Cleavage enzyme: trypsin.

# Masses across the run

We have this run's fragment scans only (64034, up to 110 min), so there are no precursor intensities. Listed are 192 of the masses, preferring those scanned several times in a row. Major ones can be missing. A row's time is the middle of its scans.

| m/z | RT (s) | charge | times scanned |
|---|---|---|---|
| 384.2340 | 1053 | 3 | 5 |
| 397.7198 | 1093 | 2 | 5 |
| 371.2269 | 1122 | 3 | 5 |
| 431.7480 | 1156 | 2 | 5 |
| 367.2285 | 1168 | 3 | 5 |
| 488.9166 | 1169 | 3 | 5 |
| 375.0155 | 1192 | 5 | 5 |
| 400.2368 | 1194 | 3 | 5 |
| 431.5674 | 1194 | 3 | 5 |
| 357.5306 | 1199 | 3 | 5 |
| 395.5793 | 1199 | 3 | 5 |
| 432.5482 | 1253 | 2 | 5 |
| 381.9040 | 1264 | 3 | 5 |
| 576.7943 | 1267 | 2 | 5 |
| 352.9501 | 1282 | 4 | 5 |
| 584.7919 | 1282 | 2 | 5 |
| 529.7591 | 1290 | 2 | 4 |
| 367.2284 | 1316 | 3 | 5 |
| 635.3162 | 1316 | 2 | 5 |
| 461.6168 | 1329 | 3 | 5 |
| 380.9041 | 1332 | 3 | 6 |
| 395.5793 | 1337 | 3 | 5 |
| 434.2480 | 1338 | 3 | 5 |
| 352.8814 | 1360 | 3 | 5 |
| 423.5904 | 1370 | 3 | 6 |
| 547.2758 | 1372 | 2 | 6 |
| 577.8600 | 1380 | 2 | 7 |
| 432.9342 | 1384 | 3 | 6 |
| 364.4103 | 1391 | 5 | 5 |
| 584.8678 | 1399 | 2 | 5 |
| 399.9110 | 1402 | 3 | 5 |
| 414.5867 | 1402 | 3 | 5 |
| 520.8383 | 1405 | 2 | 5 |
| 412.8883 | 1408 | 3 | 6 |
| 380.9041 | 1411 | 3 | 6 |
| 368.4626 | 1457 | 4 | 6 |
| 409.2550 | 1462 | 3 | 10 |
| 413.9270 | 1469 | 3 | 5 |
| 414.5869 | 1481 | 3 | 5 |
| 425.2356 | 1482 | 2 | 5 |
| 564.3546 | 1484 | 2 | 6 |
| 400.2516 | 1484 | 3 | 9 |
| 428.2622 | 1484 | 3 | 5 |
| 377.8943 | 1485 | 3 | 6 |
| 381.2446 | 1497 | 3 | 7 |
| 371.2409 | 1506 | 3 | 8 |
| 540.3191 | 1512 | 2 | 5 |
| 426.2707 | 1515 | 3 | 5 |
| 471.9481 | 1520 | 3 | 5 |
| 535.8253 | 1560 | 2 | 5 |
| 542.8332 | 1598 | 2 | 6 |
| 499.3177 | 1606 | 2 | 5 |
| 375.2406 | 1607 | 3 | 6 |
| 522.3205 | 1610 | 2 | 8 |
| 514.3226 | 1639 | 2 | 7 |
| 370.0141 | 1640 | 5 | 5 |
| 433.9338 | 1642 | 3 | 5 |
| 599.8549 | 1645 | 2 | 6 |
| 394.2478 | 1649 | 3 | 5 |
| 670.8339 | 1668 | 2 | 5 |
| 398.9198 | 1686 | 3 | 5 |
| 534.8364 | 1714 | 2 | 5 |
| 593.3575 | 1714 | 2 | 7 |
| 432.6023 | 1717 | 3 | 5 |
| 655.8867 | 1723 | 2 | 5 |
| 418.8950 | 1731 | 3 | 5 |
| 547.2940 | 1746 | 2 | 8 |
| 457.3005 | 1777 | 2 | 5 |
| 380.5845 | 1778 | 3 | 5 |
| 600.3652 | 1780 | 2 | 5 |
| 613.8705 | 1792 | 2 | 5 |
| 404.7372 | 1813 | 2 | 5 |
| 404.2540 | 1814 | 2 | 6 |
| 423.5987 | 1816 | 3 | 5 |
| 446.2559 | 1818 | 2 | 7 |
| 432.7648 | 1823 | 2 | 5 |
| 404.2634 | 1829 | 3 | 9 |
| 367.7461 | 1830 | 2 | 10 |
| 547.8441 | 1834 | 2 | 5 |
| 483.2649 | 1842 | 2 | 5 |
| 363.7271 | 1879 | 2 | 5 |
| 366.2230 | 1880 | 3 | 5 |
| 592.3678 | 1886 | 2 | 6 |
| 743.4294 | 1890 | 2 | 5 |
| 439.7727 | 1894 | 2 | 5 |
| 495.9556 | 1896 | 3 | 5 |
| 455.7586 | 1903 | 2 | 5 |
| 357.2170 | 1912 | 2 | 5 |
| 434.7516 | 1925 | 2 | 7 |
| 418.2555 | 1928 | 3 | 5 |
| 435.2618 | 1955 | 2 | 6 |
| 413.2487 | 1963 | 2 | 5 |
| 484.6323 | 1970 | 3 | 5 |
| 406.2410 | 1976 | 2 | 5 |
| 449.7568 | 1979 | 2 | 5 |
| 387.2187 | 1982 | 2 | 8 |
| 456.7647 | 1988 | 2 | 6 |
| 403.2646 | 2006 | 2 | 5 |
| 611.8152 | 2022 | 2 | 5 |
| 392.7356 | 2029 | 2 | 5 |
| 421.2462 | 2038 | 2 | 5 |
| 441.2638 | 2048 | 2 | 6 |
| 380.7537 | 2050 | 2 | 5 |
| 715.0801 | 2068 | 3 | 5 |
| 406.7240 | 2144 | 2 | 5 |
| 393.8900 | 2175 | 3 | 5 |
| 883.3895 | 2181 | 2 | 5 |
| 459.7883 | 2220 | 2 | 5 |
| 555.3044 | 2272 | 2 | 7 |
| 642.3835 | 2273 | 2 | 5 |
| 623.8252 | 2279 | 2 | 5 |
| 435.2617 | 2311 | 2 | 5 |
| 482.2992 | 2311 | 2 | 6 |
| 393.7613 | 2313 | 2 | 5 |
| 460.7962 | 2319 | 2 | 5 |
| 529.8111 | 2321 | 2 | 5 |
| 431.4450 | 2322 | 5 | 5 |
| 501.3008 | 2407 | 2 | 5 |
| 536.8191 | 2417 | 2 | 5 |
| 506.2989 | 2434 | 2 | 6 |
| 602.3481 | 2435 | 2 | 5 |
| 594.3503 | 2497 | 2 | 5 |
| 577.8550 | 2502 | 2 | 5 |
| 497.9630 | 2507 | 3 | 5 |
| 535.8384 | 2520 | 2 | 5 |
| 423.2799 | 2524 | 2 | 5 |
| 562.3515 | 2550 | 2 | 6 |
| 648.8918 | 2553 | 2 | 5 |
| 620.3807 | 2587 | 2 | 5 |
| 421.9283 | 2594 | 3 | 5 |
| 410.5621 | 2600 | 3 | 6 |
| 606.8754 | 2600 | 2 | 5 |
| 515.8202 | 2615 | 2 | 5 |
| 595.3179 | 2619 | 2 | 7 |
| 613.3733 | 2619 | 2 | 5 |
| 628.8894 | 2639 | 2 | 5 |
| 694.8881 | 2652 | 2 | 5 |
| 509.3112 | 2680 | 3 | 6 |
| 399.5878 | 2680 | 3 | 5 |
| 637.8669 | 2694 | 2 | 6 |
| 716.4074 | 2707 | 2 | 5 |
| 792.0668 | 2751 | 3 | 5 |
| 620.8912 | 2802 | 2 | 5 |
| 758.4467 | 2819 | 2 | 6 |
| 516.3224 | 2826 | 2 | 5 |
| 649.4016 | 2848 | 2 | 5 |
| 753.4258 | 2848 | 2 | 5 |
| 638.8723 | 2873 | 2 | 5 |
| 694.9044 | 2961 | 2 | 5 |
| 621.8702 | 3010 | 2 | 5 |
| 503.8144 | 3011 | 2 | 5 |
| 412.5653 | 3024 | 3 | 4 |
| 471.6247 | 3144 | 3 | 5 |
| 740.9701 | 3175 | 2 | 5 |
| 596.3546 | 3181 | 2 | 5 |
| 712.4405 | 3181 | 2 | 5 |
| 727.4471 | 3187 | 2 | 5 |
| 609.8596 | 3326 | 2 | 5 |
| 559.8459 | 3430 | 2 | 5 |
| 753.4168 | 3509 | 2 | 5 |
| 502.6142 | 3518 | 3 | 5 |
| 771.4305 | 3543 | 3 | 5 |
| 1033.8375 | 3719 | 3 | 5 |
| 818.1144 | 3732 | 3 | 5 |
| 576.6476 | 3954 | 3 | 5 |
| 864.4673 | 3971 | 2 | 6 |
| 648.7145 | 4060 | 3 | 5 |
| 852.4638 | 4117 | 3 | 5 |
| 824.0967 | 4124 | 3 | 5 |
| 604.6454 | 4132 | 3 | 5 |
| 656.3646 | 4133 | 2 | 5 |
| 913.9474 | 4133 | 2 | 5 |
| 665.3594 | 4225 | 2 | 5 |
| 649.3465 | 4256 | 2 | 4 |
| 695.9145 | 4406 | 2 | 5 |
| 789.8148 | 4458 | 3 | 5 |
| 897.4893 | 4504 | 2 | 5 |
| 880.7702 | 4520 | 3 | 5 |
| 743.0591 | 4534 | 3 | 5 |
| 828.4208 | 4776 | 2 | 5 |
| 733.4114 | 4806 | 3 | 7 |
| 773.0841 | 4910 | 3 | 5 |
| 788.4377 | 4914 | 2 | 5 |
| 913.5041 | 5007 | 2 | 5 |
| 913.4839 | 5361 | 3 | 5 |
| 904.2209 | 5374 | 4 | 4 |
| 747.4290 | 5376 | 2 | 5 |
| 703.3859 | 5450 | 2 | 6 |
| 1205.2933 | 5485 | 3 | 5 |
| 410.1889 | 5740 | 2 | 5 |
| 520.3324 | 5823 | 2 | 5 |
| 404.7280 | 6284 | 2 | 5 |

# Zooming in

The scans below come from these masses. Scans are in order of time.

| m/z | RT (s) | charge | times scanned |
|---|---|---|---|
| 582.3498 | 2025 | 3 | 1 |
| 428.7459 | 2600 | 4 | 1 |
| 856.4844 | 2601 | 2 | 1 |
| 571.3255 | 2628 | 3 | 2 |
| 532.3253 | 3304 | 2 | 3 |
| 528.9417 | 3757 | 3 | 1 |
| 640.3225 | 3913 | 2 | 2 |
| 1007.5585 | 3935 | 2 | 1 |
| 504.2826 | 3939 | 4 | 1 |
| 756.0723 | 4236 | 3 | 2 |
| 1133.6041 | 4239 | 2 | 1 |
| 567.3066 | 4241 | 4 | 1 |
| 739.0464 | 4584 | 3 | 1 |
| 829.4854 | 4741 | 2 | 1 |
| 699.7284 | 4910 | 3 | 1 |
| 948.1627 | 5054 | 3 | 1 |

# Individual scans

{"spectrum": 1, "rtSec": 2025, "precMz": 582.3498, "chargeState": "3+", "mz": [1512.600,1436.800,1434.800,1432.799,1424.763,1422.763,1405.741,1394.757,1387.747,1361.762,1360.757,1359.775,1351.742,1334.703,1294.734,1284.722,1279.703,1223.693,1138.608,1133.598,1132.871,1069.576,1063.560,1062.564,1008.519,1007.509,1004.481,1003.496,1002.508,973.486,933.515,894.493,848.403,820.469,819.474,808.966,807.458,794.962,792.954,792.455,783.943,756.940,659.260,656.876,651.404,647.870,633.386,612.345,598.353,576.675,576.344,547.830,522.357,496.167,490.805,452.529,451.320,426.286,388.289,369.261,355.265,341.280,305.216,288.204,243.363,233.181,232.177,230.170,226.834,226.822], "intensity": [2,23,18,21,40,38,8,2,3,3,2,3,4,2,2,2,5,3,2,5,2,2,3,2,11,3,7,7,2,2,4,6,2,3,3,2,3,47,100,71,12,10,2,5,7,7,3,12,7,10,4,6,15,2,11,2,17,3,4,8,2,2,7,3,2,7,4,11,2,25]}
Peak assignments:
* 305.216 = tag ion
* 369.261 = b1^2+
* 426.286 = b2^2+
* 451.320 = y1
* 490.805 = b3^2+
* 522.357 = y2
* 547.830 = b4^2+
* 576.344 = prec-H2O^3+
* 576.675 = prec-NH3^3+
* 612.345 = b5^2+
* 633.386 = y3-H2O
* 647.870 = b6^2+
* 651.404 = y3
* 894.493 = y5
* 1008.519 = y6
* 1223.693 = b5
* 1294.734 = b6
Interpretation: [+304.2071]-K[+304.2071]NENEAK[+304.2071]
Assignment confidence: 99%

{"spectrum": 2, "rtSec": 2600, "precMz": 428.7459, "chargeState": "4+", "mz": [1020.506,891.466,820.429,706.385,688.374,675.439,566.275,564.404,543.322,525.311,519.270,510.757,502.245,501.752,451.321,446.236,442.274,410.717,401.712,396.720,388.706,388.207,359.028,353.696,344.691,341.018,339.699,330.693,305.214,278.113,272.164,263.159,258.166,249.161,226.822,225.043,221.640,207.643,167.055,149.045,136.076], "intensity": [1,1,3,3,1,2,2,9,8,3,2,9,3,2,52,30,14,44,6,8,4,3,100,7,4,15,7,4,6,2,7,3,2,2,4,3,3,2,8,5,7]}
Peak assignments:
* 136.076 = Y immonium
* 221.640 = b1^2+
* 263.159 = b2-H2O^2+
* 272.164 = b2^2+
* 278.113 = int. YN
* 305.214 = tag ion
* 344.691 = b3-H2O^2+
* 353.696 = b3^2+
* 401.712 = b4-H2O^2+
* 410.717 = b4^2+
* 442.274 = b1
* 446.236 = b5^2+
* 451.321 = y1
* 501.752 = b6-H2O^2+
* 502.245 = b6-NH3^2+
* 510.757 = b6^2+
* 525.311 = b2-H2O
* 543.322 = b2
* 564.404 = y2
* 566.275 = b7-NH3^2+
* 675.439 = y3-NH3
* 688.374 = b3-H2O
* 706.385 = b3
* 820.429 = b4
* 891.466 = b5
* 1020.506 = b6
Interpretation: [+304.2071]-HTYNAEQLK[+304.2071]
Assignment confidence: 99%

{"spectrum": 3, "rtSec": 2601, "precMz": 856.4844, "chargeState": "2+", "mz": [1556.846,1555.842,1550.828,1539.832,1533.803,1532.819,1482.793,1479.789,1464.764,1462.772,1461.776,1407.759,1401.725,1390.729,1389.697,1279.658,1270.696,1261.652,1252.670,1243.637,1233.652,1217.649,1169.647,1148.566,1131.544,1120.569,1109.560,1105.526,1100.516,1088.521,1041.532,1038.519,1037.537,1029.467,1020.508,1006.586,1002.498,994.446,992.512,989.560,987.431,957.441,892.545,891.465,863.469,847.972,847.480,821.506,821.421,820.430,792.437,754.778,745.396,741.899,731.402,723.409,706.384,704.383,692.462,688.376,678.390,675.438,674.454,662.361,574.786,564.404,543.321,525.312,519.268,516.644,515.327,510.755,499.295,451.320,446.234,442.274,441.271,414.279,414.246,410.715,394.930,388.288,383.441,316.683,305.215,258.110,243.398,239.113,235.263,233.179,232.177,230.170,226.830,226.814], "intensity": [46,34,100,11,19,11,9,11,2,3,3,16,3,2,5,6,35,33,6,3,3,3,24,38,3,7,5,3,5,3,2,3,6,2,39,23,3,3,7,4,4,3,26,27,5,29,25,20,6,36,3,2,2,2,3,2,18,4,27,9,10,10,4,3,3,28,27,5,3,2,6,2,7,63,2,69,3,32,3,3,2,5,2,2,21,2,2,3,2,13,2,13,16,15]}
Same neutral mass as scan 2, in a different charge state and at about the same time. The peaks in common include that scan's b4, b4^2+, b5, b5^2+, b6, b6^2+, y1 and y2.
Peak assignments:
* 258.110 = int. EQ
* 305.215 = tag ion
* 410.715 = b4^2+
* 414.279 = a1
* 442.274 = b1
* 446.234 = b5^2+
* 451.320 = y1
* 510.755 = b6^2+
* 515.327 = a2
* 525.312 = b2-H2O
* 543.321 = b2
* 564.404 = y2
* 574.786 = b7^2+
* 674.454 = y3-H2O
* 675.438 = y3-NH3
* 678.390 = a3
* 688.376 = b3-H2O
* 692.462 = y3
* 706.384 = b3
* 792.437 = a4
* 820.430 = b4
* 821.506 = y4
* 847.480 = prec-H2O^2+
* 847.972 = prec-NH3^2+
* 863.469 = a5
* 891.465 = b5
* 892.545 = y5
* 989.560 = y6-NH3
* 992.512 = a6
* 1002.498 = b6-H2O
* 1006.586 = y6
* 1020.508 = b6
* 1120.569 = a7
* 1131.544 = b7-NH3
* 1148.566 = b7
* 1169.647 = y7
* 1233.652 = a8
* 1243.637 = b8-H2O
* 1261.652 = b8
* 1270.696 = y8
Interpretation: [+304.2071]-HTYNAEQLK[+304.2071]
Assignment confidence: 99%

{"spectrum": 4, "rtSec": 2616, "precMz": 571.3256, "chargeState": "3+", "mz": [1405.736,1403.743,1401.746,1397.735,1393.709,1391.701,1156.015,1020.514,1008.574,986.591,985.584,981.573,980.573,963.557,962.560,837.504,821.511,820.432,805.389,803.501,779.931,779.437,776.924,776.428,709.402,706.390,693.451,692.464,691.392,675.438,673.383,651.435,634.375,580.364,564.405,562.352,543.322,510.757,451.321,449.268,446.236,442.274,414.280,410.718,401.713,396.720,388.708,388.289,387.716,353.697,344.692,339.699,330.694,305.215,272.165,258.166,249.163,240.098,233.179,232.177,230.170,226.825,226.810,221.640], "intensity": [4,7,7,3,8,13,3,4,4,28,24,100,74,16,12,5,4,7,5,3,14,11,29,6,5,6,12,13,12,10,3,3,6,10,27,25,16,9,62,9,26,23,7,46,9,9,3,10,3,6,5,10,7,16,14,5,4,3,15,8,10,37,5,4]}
Same neutral mass as scan 2, in a different charge state and at about the same time. The peaks in common include scan 2's b3^2+, b4, b4^2+, b5^2+, b6, b6^2+, y1 and y2.
Peak assignments:
* 221.640 = b1^2+
* 272.165 = b2^2+
* 305.215 = tag ion
* 344.692 = b3-H2O^2+
* 353.697 = b3^2+
* 401.713 = b4-H2O^2+
* 410.718 = b4^2+
* 414.280 = a1
* 442.274 = b1
* 446.236 = b5^2+
* 451.321 = y1
* 510.757 = b6^2+
* 543.322 = b2
* 564.405 = y2
* 675.438 = y3-NH3
* 692.464 = y3
* 706.390 = b3
* 803.501 = y4-H2O
* 820.432 = b4
* 821.511 = y4
* 1020.514 = b6
Interpretation: [+304.2071]-HTYNAEQLK[+304.2071]
Assignment confidence: 99%

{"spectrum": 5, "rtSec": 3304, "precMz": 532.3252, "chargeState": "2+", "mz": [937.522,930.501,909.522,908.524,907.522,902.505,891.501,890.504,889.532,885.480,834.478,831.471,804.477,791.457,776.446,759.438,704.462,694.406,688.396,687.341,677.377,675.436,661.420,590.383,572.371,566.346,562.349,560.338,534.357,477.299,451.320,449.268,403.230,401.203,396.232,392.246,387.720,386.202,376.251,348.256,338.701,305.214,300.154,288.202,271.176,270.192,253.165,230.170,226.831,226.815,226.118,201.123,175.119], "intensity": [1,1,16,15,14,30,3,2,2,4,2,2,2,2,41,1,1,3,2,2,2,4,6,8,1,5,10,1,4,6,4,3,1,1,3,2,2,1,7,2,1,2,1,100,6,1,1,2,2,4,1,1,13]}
Peak assignments:
* 175.119 = y1
* 270.192 = y2-H2O
* 271.176 = y2-NH3
* 288.202 = y2
* 300.154 = int. LAD
* 305.214 = tag ion
* 348.256 = a1
* 376.251 = b1
* 386.202 = y3-NH3
* 401.203 = int. TLAD
* 403.230 = y3
* 477.299 = b2
* 572.371 = b3-H2O
* 590.383 = b3
* 661.420 = b4
* 688.396 = y6
* 776.446 = b5
* 889.532 = b6
Interpretation: [+304.2071]-ATLADLR
Assignment confidence: 98%
Probably co-isolated: [+304.2071]-SGLIEPQDK[+304.2071]/3 at m/z 532.31, with b2 449.268, y1 451.320, b3 562.349, y2 566.346, b4 675.436, y3 694.406, y4 791.457, b5 804.477

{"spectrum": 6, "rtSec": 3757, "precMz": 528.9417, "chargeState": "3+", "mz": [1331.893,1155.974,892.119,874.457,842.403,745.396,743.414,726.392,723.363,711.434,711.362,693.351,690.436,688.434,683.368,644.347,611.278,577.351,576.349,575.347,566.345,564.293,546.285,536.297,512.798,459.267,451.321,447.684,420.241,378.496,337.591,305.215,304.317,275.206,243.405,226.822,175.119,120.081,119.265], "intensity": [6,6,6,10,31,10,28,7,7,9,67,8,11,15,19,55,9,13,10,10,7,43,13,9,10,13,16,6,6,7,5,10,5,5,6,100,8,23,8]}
Peak assignments:
* 120.081 = F immonium
* 175.119 = y1
* 305.215 = tag ion
* 420.241 = b1
* 459.267 = y4
* 536.297 = a3
* 546.285 = b3-H2O
* 564.293 = b3
* 644.347 = y6
* 683.368 = a4
* 693.351 = b4-H2O
* 711.362 = b4
* 726.392 = y7-NH3
* 743.414 = y7
* 842.403 = b5
* 874.457 = y8
Interpretation: [+304.2071]-DGSFMVNANGLR
Assignment confidence: 99%

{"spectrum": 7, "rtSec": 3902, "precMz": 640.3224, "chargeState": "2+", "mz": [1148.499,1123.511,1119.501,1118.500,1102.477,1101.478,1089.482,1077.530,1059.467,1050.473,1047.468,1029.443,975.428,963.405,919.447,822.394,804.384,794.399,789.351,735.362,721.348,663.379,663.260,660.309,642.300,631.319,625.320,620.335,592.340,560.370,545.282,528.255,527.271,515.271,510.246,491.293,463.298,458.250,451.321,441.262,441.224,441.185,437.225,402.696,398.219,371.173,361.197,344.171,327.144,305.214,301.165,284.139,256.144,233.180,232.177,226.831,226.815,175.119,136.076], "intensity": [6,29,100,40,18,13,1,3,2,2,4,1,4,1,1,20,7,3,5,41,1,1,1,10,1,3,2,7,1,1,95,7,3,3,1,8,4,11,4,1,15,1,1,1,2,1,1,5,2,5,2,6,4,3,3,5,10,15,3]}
Peak assignments:
* 175.119 = y1
* 256.144 = int. PW-CO
* 284.139 = int. PW
* 305.214 = tag ion
* 344.171 = y2-NH3
* 361.197 = y2
* 371.173 = int. SPW
* 441.224 = y3-NH3
* 458.250 = y3
* 463.298 = a1
* 491.293 = b1
* 527.271 = y4-H2O
* 528.255 = y4-NH3
* 545.282 = y4
* 592.340 = a2
* 620.335 = b2
* 631.319 = prec-H2O^2+
* 642.300 = y5-H2O
* 660.309 = y5
* 735.362 = b3
* 789.351 = y6
* 794.399 = a4
* 804.384 = b4-H2O
* 822.394 = b4
* 919.447 = b5
Interpretation: [+304.2071]-WEDSPWR
Assignment confidence: 99%

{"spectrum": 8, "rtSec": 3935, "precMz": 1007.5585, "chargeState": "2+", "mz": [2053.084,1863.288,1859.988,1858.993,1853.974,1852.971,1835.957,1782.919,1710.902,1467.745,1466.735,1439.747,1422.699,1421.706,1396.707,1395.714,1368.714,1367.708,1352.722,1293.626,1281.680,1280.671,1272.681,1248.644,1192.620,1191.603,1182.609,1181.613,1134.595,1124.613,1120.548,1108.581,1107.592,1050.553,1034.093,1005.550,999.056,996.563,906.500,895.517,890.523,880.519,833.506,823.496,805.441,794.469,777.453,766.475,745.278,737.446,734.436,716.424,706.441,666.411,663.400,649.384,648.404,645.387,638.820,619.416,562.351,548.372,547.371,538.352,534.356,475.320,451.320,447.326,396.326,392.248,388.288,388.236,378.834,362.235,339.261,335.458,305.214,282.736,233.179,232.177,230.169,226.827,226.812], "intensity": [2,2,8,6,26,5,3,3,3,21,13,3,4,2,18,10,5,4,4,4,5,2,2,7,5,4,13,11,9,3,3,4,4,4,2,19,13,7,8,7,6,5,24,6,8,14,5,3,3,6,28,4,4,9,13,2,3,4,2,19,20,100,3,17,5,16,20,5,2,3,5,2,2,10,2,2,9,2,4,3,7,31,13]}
Peak assignments:
* 305.214 = tag ion
* 362.235 = b1
* 447.326 = a2
* 451.320 = y1
* 475.320 = b2
* 534.356 = a3
* 548.372 = y2
* 562.351 = b3
* 619.416 = y3
* 645.387 = b4-H2O
* 663.400 = b4
* 706.441 = a5
* 716.424 = b5-H2O
* 734.436 = b5
* 766.475 = y4
* 823.496 = y5
* 833.506 = b6
* 880.519 = y6
* 890.523 = b7
* 999.056 = prec-NH3^2+
* 1005.550 = b8
* 1134.595 = b9
* 1181.613 = y9
* 1182.609 = y9 isotope
* 1191.603 = b10
* 1248.644 = b11
* 1280.671 = y10
* 1367.708 = a12
* 1368.714 = a12 isotope
* 1395.714 = b12
* 1466.735 = b13
* 1467.745 = b13 isotope
Interpretation: [+304.2071]-GLSTAVGDEGGFAPK[+304.2071]
Assignment confidence: 99%

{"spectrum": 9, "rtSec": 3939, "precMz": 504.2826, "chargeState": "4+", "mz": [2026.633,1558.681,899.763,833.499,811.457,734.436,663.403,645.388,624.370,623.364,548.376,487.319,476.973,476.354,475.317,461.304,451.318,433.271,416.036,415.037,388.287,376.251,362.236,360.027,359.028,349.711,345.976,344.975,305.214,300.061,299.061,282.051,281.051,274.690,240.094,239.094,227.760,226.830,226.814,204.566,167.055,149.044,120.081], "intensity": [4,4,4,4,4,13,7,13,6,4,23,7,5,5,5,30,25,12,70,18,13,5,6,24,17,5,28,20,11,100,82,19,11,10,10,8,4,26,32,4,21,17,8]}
Same neutral mass as scan 8, in a different charge state and at about the same time. The peaks in common include scan 8's b1, b2, b4, b5, b6, y1 and y2.
Peak assignments:
* 120.081 = F immonium
* 274.690 = y2^2+
* 305.214 = tag ion
* 362.236 = b1
* 451.318 = y1
* 475.317 = b2
* 548.376 = y2
* 645.388 = b4-H2O
* 663.403 = b4
* 734.436 = b5
* 833.499 = b6
Interpretation: [+304.2071]-GLSTAVGDEGGFAPK[+304.2071]
Assignment confidence: 99%

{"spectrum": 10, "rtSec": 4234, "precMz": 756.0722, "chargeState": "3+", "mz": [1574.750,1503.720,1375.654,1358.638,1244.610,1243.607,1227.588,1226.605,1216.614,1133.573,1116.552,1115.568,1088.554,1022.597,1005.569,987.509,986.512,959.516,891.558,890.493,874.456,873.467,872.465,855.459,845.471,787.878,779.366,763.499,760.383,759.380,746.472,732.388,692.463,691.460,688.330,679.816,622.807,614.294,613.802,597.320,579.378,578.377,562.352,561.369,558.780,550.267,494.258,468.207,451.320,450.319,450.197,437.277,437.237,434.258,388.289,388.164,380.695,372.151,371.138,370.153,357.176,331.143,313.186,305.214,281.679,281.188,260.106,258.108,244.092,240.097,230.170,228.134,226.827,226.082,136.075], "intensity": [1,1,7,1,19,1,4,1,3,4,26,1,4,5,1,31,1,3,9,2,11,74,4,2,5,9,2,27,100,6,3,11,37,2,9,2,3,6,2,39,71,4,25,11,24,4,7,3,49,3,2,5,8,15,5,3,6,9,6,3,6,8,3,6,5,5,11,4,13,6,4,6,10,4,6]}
Peak assignments:
* 136.075 = Y immonium
* 226.082 = int. NE-H2O
* 228.134 = int. LN
* 240.097 = int. EQ-H2O
* 244.092 = int. NE
* 258.108 = int. EQ
* 260.106 = int. QM
* 281.679 = y2-NH3^2+
* 305.214 = tag ion
* 313.186 = int. QAI
* 331.143 = int. MQA
* 357.176 = int. LNE
* 372.151 = int. NEQ
* 388.164 = int. QMQ
* 434.258 = b1
* 451.320 = y1
* 561.369 = y2-H2O
* 562.352 = y2-NH3
* 579.378 = y2
* 597.320 = b2
* 692.463 = y3
* 732.388 = a3
* 746.472 = y4-NH3
* 760.383 = b3
* 763.499 = y4
* 845.471 = a4
* 855.459 = b4-H2O
* 873.467 = b4
* 891.558 = y5
* 959.516 = a5
* 987.509 = b5
* 1005.569 = y6-NH3
* 1022.597 = y6
* 1088.554 = a6
* 1116.552 = b6
* 1216.614 = a7
* 1226.605 = b7-H2O
* 1227.588 = b7-NH3
* 1244.610 = b7
* 1358.638 = b8-NH3
* 1375.654 = b8
* 1503.720 = b9
* 1574.750 = b10
Interpretation: [+304.2071]-EYYLNEQMQAIQK[+304.2071]
Assignment confidence: 99%

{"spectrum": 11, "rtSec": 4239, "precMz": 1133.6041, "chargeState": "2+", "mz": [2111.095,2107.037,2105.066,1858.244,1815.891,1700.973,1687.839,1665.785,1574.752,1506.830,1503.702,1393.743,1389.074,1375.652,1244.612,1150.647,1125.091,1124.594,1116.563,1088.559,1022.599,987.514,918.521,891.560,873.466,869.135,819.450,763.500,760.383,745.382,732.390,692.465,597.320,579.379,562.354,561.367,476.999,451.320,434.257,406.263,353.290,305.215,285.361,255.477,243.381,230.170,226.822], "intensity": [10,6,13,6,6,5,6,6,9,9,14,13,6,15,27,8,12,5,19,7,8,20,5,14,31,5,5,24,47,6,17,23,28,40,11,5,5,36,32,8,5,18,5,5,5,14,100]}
Same neutral mass as scan 10, in a different charge state and at about the same time. Shared peaks include scan 10's b9, b10, y1, y2, y3, y4, y5 and y6.
Peak assignments:
* 305.215 = tag ion
* 406.263 = a1
* 434.257 = b1
* 451.320 = y1
* 561.367 = y2-H2O
* 562.354 = y2-NH3
* 579.379 = y2
* 597.320 = b2
* 692.465 = y3
* 732.390 = a3
* 760.383 = b3
* 763.500 = y4
* 873.466 = b4
* 891.560 = y5
* 987.514 = b5
* 1022.599 = y6
* 1088.559 = a6
* 1116.563 = b6
* 1124.594 = prec-H2O^2+
* 1125.091 = prec-NH3^2+
* 1244.612 = b7
* 1375.652 = b8
* 1393.743 = y9
* 1503.702 = b9
* 1506.830 = y10
* 1574.752 = b10
* 1687.839 = b11
* 1815.891 = b12
Interpretation: [+304.2071]-EYYLNEQMQAIQK[+304.2071]
Assignment confidence: 99%

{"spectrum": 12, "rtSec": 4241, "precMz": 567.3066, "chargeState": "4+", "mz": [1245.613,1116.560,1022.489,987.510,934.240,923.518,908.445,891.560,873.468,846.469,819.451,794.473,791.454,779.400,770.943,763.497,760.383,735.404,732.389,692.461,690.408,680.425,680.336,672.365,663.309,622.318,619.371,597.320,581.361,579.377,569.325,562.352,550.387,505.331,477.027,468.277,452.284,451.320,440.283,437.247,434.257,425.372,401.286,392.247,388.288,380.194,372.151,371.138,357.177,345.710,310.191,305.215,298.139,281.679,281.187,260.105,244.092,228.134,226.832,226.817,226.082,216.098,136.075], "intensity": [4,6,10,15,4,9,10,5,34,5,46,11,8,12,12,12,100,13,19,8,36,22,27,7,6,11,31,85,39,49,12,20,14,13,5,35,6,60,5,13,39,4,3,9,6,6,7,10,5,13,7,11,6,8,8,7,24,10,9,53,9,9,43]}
Same neutral mass as scan 10, at another charge and at about the same time. Shared peaks include that scan's b4, b5, b6, y1, y2, y3, y4 and y5.
Peak assignments:
* 136.075 = Y immonium
* 216.098 = int. NE-CO
* 226.082 = int. NE-H2O
* 228.134 = int. LN
* 244.092 = int. NE
* 260.105 = int. QM
* 281.679 = y2-NH3^2+
* 305.215 = tag ion
* 357.177 = int. LNE
* 372.151 = int. NEQ
* 434.257 = b1
* 451.320 = y1
* 562.352 = y2-NH3
* 569.325 = a2
* 579.377 = y2
* 597.320 = b2
* 692.461 = y3
* 732.389 = a3
* 760.383 = b3
* 763.497 = y4
* 873.468 = b4
* 891.560 = y5
* 987.510 = b5
* 1116.560 = b6
Interpretation: [+304.2071]-EYYLNEQMQAIQK[+304.2071]
Assignment confidence: 99%
Probably co-isolated: [+304.2071]-YIVNEVQDVYR/3 at m/z 567.98, with b2 581.361, y5 680.336, b3 680.425, y6 779.400, b4 794.473, y7 908.445, b5 923.518, y8 1022.489

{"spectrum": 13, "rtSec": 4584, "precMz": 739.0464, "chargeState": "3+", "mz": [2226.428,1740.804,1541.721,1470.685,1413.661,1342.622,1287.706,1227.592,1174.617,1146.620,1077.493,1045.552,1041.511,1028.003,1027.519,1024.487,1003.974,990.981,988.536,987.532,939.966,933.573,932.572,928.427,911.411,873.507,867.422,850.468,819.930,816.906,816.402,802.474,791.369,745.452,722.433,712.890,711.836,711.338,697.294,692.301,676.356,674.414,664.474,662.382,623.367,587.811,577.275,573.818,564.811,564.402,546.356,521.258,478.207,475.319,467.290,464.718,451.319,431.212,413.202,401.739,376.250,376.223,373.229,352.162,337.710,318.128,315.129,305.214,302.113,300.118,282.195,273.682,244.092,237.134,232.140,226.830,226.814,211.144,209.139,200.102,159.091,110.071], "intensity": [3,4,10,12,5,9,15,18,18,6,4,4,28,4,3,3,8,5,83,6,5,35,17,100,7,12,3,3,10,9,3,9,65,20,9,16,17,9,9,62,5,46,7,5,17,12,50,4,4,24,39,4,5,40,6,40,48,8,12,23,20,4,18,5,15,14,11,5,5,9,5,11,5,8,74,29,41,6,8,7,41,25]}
Peak assignments:
* 110.071 = H immonium
* 159.091 = W immonium
* 200.102 = int. AQ
* 209.139 = int. HV-CO
* 232.140 = y2
* 237.134 = int. HV
* 244.092 = int. GAD
* 302.113 = int. DW
* 305.214 = tag ion
* 315.129 = int. AGAD
* 352.162 = int. HVD
* 376.250 = b1
* 464.718 = y8^2+
* 475.319 = b2
* 478.207 = y4
* 521.258 = y9^2+
* 546.356 = b3
* 577.275 = y5
* 674.414 = b4
* 692.301 = y6
* 712.890 = b11^2+
* 745.452 = b5
* 791.369 = y7
* 802.474 = b6
* 819.930 = b13^2+
* 873.507 = b7
* 911.411 = y8-NH3
* 928.427 = y8
* 988.536 = b8
* 1024.487 = y9-NH3
* 1041.511 = y9
* 1146.620 = a9
* 1174.617 = b9
* 1227.592 = y10
* 1287.706 = b10
* 1342.622 = y11
* 1413.661 = y12
* 1470.685 = y13
* 1541.721 = y14
* 1740.804 = y16
Interpretation: [+304.2071]-AVAQAGADWIHVDVMDGR
Assignment confidence: 99%

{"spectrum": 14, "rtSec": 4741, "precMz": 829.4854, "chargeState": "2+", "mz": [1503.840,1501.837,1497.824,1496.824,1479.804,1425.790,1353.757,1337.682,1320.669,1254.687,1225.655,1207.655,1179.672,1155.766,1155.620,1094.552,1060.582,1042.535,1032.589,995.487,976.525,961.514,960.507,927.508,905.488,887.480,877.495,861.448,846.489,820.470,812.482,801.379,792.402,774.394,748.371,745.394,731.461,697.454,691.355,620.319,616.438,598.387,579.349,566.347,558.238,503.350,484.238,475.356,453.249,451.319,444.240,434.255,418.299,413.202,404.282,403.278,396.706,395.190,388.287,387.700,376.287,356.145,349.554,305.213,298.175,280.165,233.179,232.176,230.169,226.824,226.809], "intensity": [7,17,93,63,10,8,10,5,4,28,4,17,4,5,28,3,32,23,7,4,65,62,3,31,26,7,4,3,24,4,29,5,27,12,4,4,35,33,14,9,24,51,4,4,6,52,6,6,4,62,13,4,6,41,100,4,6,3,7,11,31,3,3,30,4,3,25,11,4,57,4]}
Peak assignments:
* 305.213 = tag ion
* 376.287 = a1
* 404.282 = b1
* 451.319 = y1
* 475.356 = a2
* 503.350 = b2
* 598.387 = y2
* 616.438 = b3
* 697.454 = y3
* 731.461 = b4
* 812.482 = y4
* 846.489 = b5
* 927.508 = y5
* 961.514 = b6
* 1032.589 = a7
* 1042.535 = y6
* 1060.582 = b7
* 1155.620 = y7
* 1207.655 = b8
* 1254.687 = y8
Interpretation: [+304.2071]-VVLDDDVFK[+304.2071]
Assignment confidence: 99%

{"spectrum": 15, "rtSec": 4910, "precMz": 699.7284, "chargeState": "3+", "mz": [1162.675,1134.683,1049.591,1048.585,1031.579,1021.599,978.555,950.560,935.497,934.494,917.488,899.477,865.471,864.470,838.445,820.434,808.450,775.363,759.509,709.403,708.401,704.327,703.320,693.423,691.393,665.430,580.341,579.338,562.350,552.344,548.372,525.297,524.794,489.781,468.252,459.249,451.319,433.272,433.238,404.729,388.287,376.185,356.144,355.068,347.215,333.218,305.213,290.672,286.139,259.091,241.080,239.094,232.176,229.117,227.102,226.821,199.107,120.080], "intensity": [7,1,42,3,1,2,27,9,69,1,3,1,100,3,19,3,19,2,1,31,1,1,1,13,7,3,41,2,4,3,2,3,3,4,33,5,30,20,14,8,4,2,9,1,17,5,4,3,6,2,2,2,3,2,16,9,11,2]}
Peak assignments:
* 120.080 = F immonium
* 199.107 = int. PE-CO
* 227.102 = int. PE
* 229.117 = int. ID
* 241.080 = int. EE-H2O
* 259.091 = int. EE
* 286.139 = int. IDG
* 305.213 = tag ion
* 356.144 = int. PEE
* 376.185 = int. FID
* 433.272 = b1
* 451.319 = y1
* 459.249 = y5-H2O^2+
* 468.252 = y5^2+
* 524.794 = y6^2+
* 552.344 = a2
* 562.350 = y2-H2O
* 580.341 = b2
* 665.430 = a3
* 691.393 = y3-H2O
* 693.423 = b3
* 709.403 = y3
* 808.450 = b4
* 820.434 = y4-H2O
* 838.445 = y4
* 865.471 = b5
* 917.488 = y5-H2O
* 935.497 = y5
* 950.560 = a6
* 978.555 = b6
* 1021.599 = a7
* 1031.579 = b7-H2O
* 1048.585 = y6
* 1049.591 = b7
* 1134.683 = a8
* 1162.675 = b8
Interpretation: [+304.2071]-QFIDGLALPEEEK[+304.2071]
Assignment confidence: 99%

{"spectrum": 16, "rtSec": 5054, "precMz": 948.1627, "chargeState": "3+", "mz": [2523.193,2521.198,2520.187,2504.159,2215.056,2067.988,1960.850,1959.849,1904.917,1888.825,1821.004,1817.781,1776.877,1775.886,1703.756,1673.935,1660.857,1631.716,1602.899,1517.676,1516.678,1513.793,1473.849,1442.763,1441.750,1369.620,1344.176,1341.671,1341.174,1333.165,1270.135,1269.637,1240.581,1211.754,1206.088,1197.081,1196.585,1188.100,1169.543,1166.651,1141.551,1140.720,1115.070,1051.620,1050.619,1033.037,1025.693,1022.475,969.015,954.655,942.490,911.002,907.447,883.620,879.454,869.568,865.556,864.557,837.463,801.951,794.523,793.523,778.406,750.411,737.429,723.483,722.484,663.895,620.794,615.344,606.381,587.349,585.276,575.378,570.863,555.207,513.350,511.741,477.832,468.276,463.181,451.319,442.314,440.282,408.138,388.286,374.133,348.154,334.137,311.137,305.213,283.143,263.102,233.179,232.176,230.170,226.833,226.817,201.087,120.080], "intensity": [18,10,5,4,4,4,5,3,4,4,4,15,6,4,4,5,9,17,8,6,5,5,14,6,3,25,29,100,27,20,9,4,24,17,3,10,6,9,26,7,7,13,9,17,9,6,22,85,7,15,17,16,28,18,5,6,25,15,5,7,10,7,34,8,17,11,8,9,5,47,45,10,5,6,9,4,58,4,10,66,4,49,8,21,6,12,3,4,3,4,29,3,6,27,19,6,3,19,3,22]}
Peak assignments:
* 120.080 = F immonium
* 201.087 = int. AE
* 263.102 = int. DF
* 283.143 = int. FY-CO
* 305.213 = tag ion
* 311.137 = int. FY
* 334.137 = int. DFA
* 348.154 = int. FAE
* 408.138 = int. YED
* 440.282 = a1
* 442.314 = y2^2+
* 451.319 = y1
* 463.181 = int. EDFA
* 468.276 = b1
* 477.832 = y3^2+
* 513.350 = y4^2+
* 555.207 = int. FYED
* 570.863 = y5^2+
* 575.378 = int. AAK[+304.2071]
* 587.349 = a2
* 606.381 = y6^2+
* 615.344 = b2
* 663.895 = y7^2+
* 737.429 = y8^2+
* 750.411 = a3
* 778.406 = b3
* 801.951 = y9^2+
* 837.463 = y10^2+
* 879.454 = a4
* 883.620 = y2
* 907.447 = b4
* 911.002 = y11^2+
* 942.490 = prec-NH3^3+
* 954.655 = y3
* 1022.475 = b5
* 1025.693 = y4
* 1033.037 = y13^2+
* 1140.720 = y5
* 1141.551 = a6
* 1169.543 = b6
* 1188.100 = y15^2+
* 1196.585 = b15^2+
* 1197.081 = b15^2+ isotope
* 1211.754 = y6
* 1240.581 = b7
* 1369.620 = b8
* 1473.849 = y8
* 1516.678 = b9
* 1517.676 = b9 isotope
* 1602.899 = y9
* 1631.716 = b10
* 1673.935 = y10
* 1817.781 = b12
* 1821.004 = y11
* 1888.825 = b13
* 1959.849 = b14
* 1960.850 = b14 isotope
Interpretation: [+304.2071]-YFYEDFAEFDADAAK[+304.2071]K[+304.2071]
Assignment confidence: 99%

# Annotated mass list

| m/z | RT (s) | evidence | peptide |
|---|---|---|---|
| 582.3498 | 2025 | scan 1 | [+304.2071]-K[+304.2071]NENEAK[+304.2071] |
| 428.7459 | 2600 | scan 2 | [+304.2071]-HTYNAEQLK[+304.2071] |
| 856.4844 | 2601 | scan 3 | [+304.2071]-HTYNAEQLK[+304.2071] |
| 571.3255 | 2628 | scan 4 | [+304.2071]-HTYNAEQLK[+304.2071] |
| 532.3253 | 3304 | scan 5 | [+304.2071]-ATLADLR |
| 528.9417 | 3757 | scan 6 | [+304.2071]-DGSFMVNANGLR |
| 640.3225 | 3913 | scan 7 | [+304.2071]-WEDSPWR |
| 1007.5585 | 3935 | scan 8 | [+304.2071]-GLSTAVGDEGGFAPK[+304.2071] |
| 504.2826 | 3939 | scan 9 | [+304.2071]-GLSTAVGDEGGFAPK[+304.2071] |
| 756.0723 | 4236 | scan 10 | [+304.2071]-EYYLNEQMQAIQK[+304.2071] |
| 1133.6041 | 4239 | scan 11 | [+304.2071]-EYYLNEQMQAIQK[+304.2071] |
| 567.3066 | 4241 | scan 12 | [+304.2071]-EYYLNEQMQAIQK[+304.2071] |
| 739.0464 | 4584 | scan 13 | [+304.2071]-AVAQAGADWIHVDVMDGR |
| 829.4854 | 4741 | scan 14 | [+304.2071]-VVLDDDVFK[+304.2071] |
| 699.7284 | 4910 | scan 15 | [+304.2071]-QFIDGLALPEEEK[+304.2071] |
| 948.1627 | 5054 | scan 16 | [+304.2071]-YFYEDFAEFDADAAK[+304.2071]K[+304.2071] |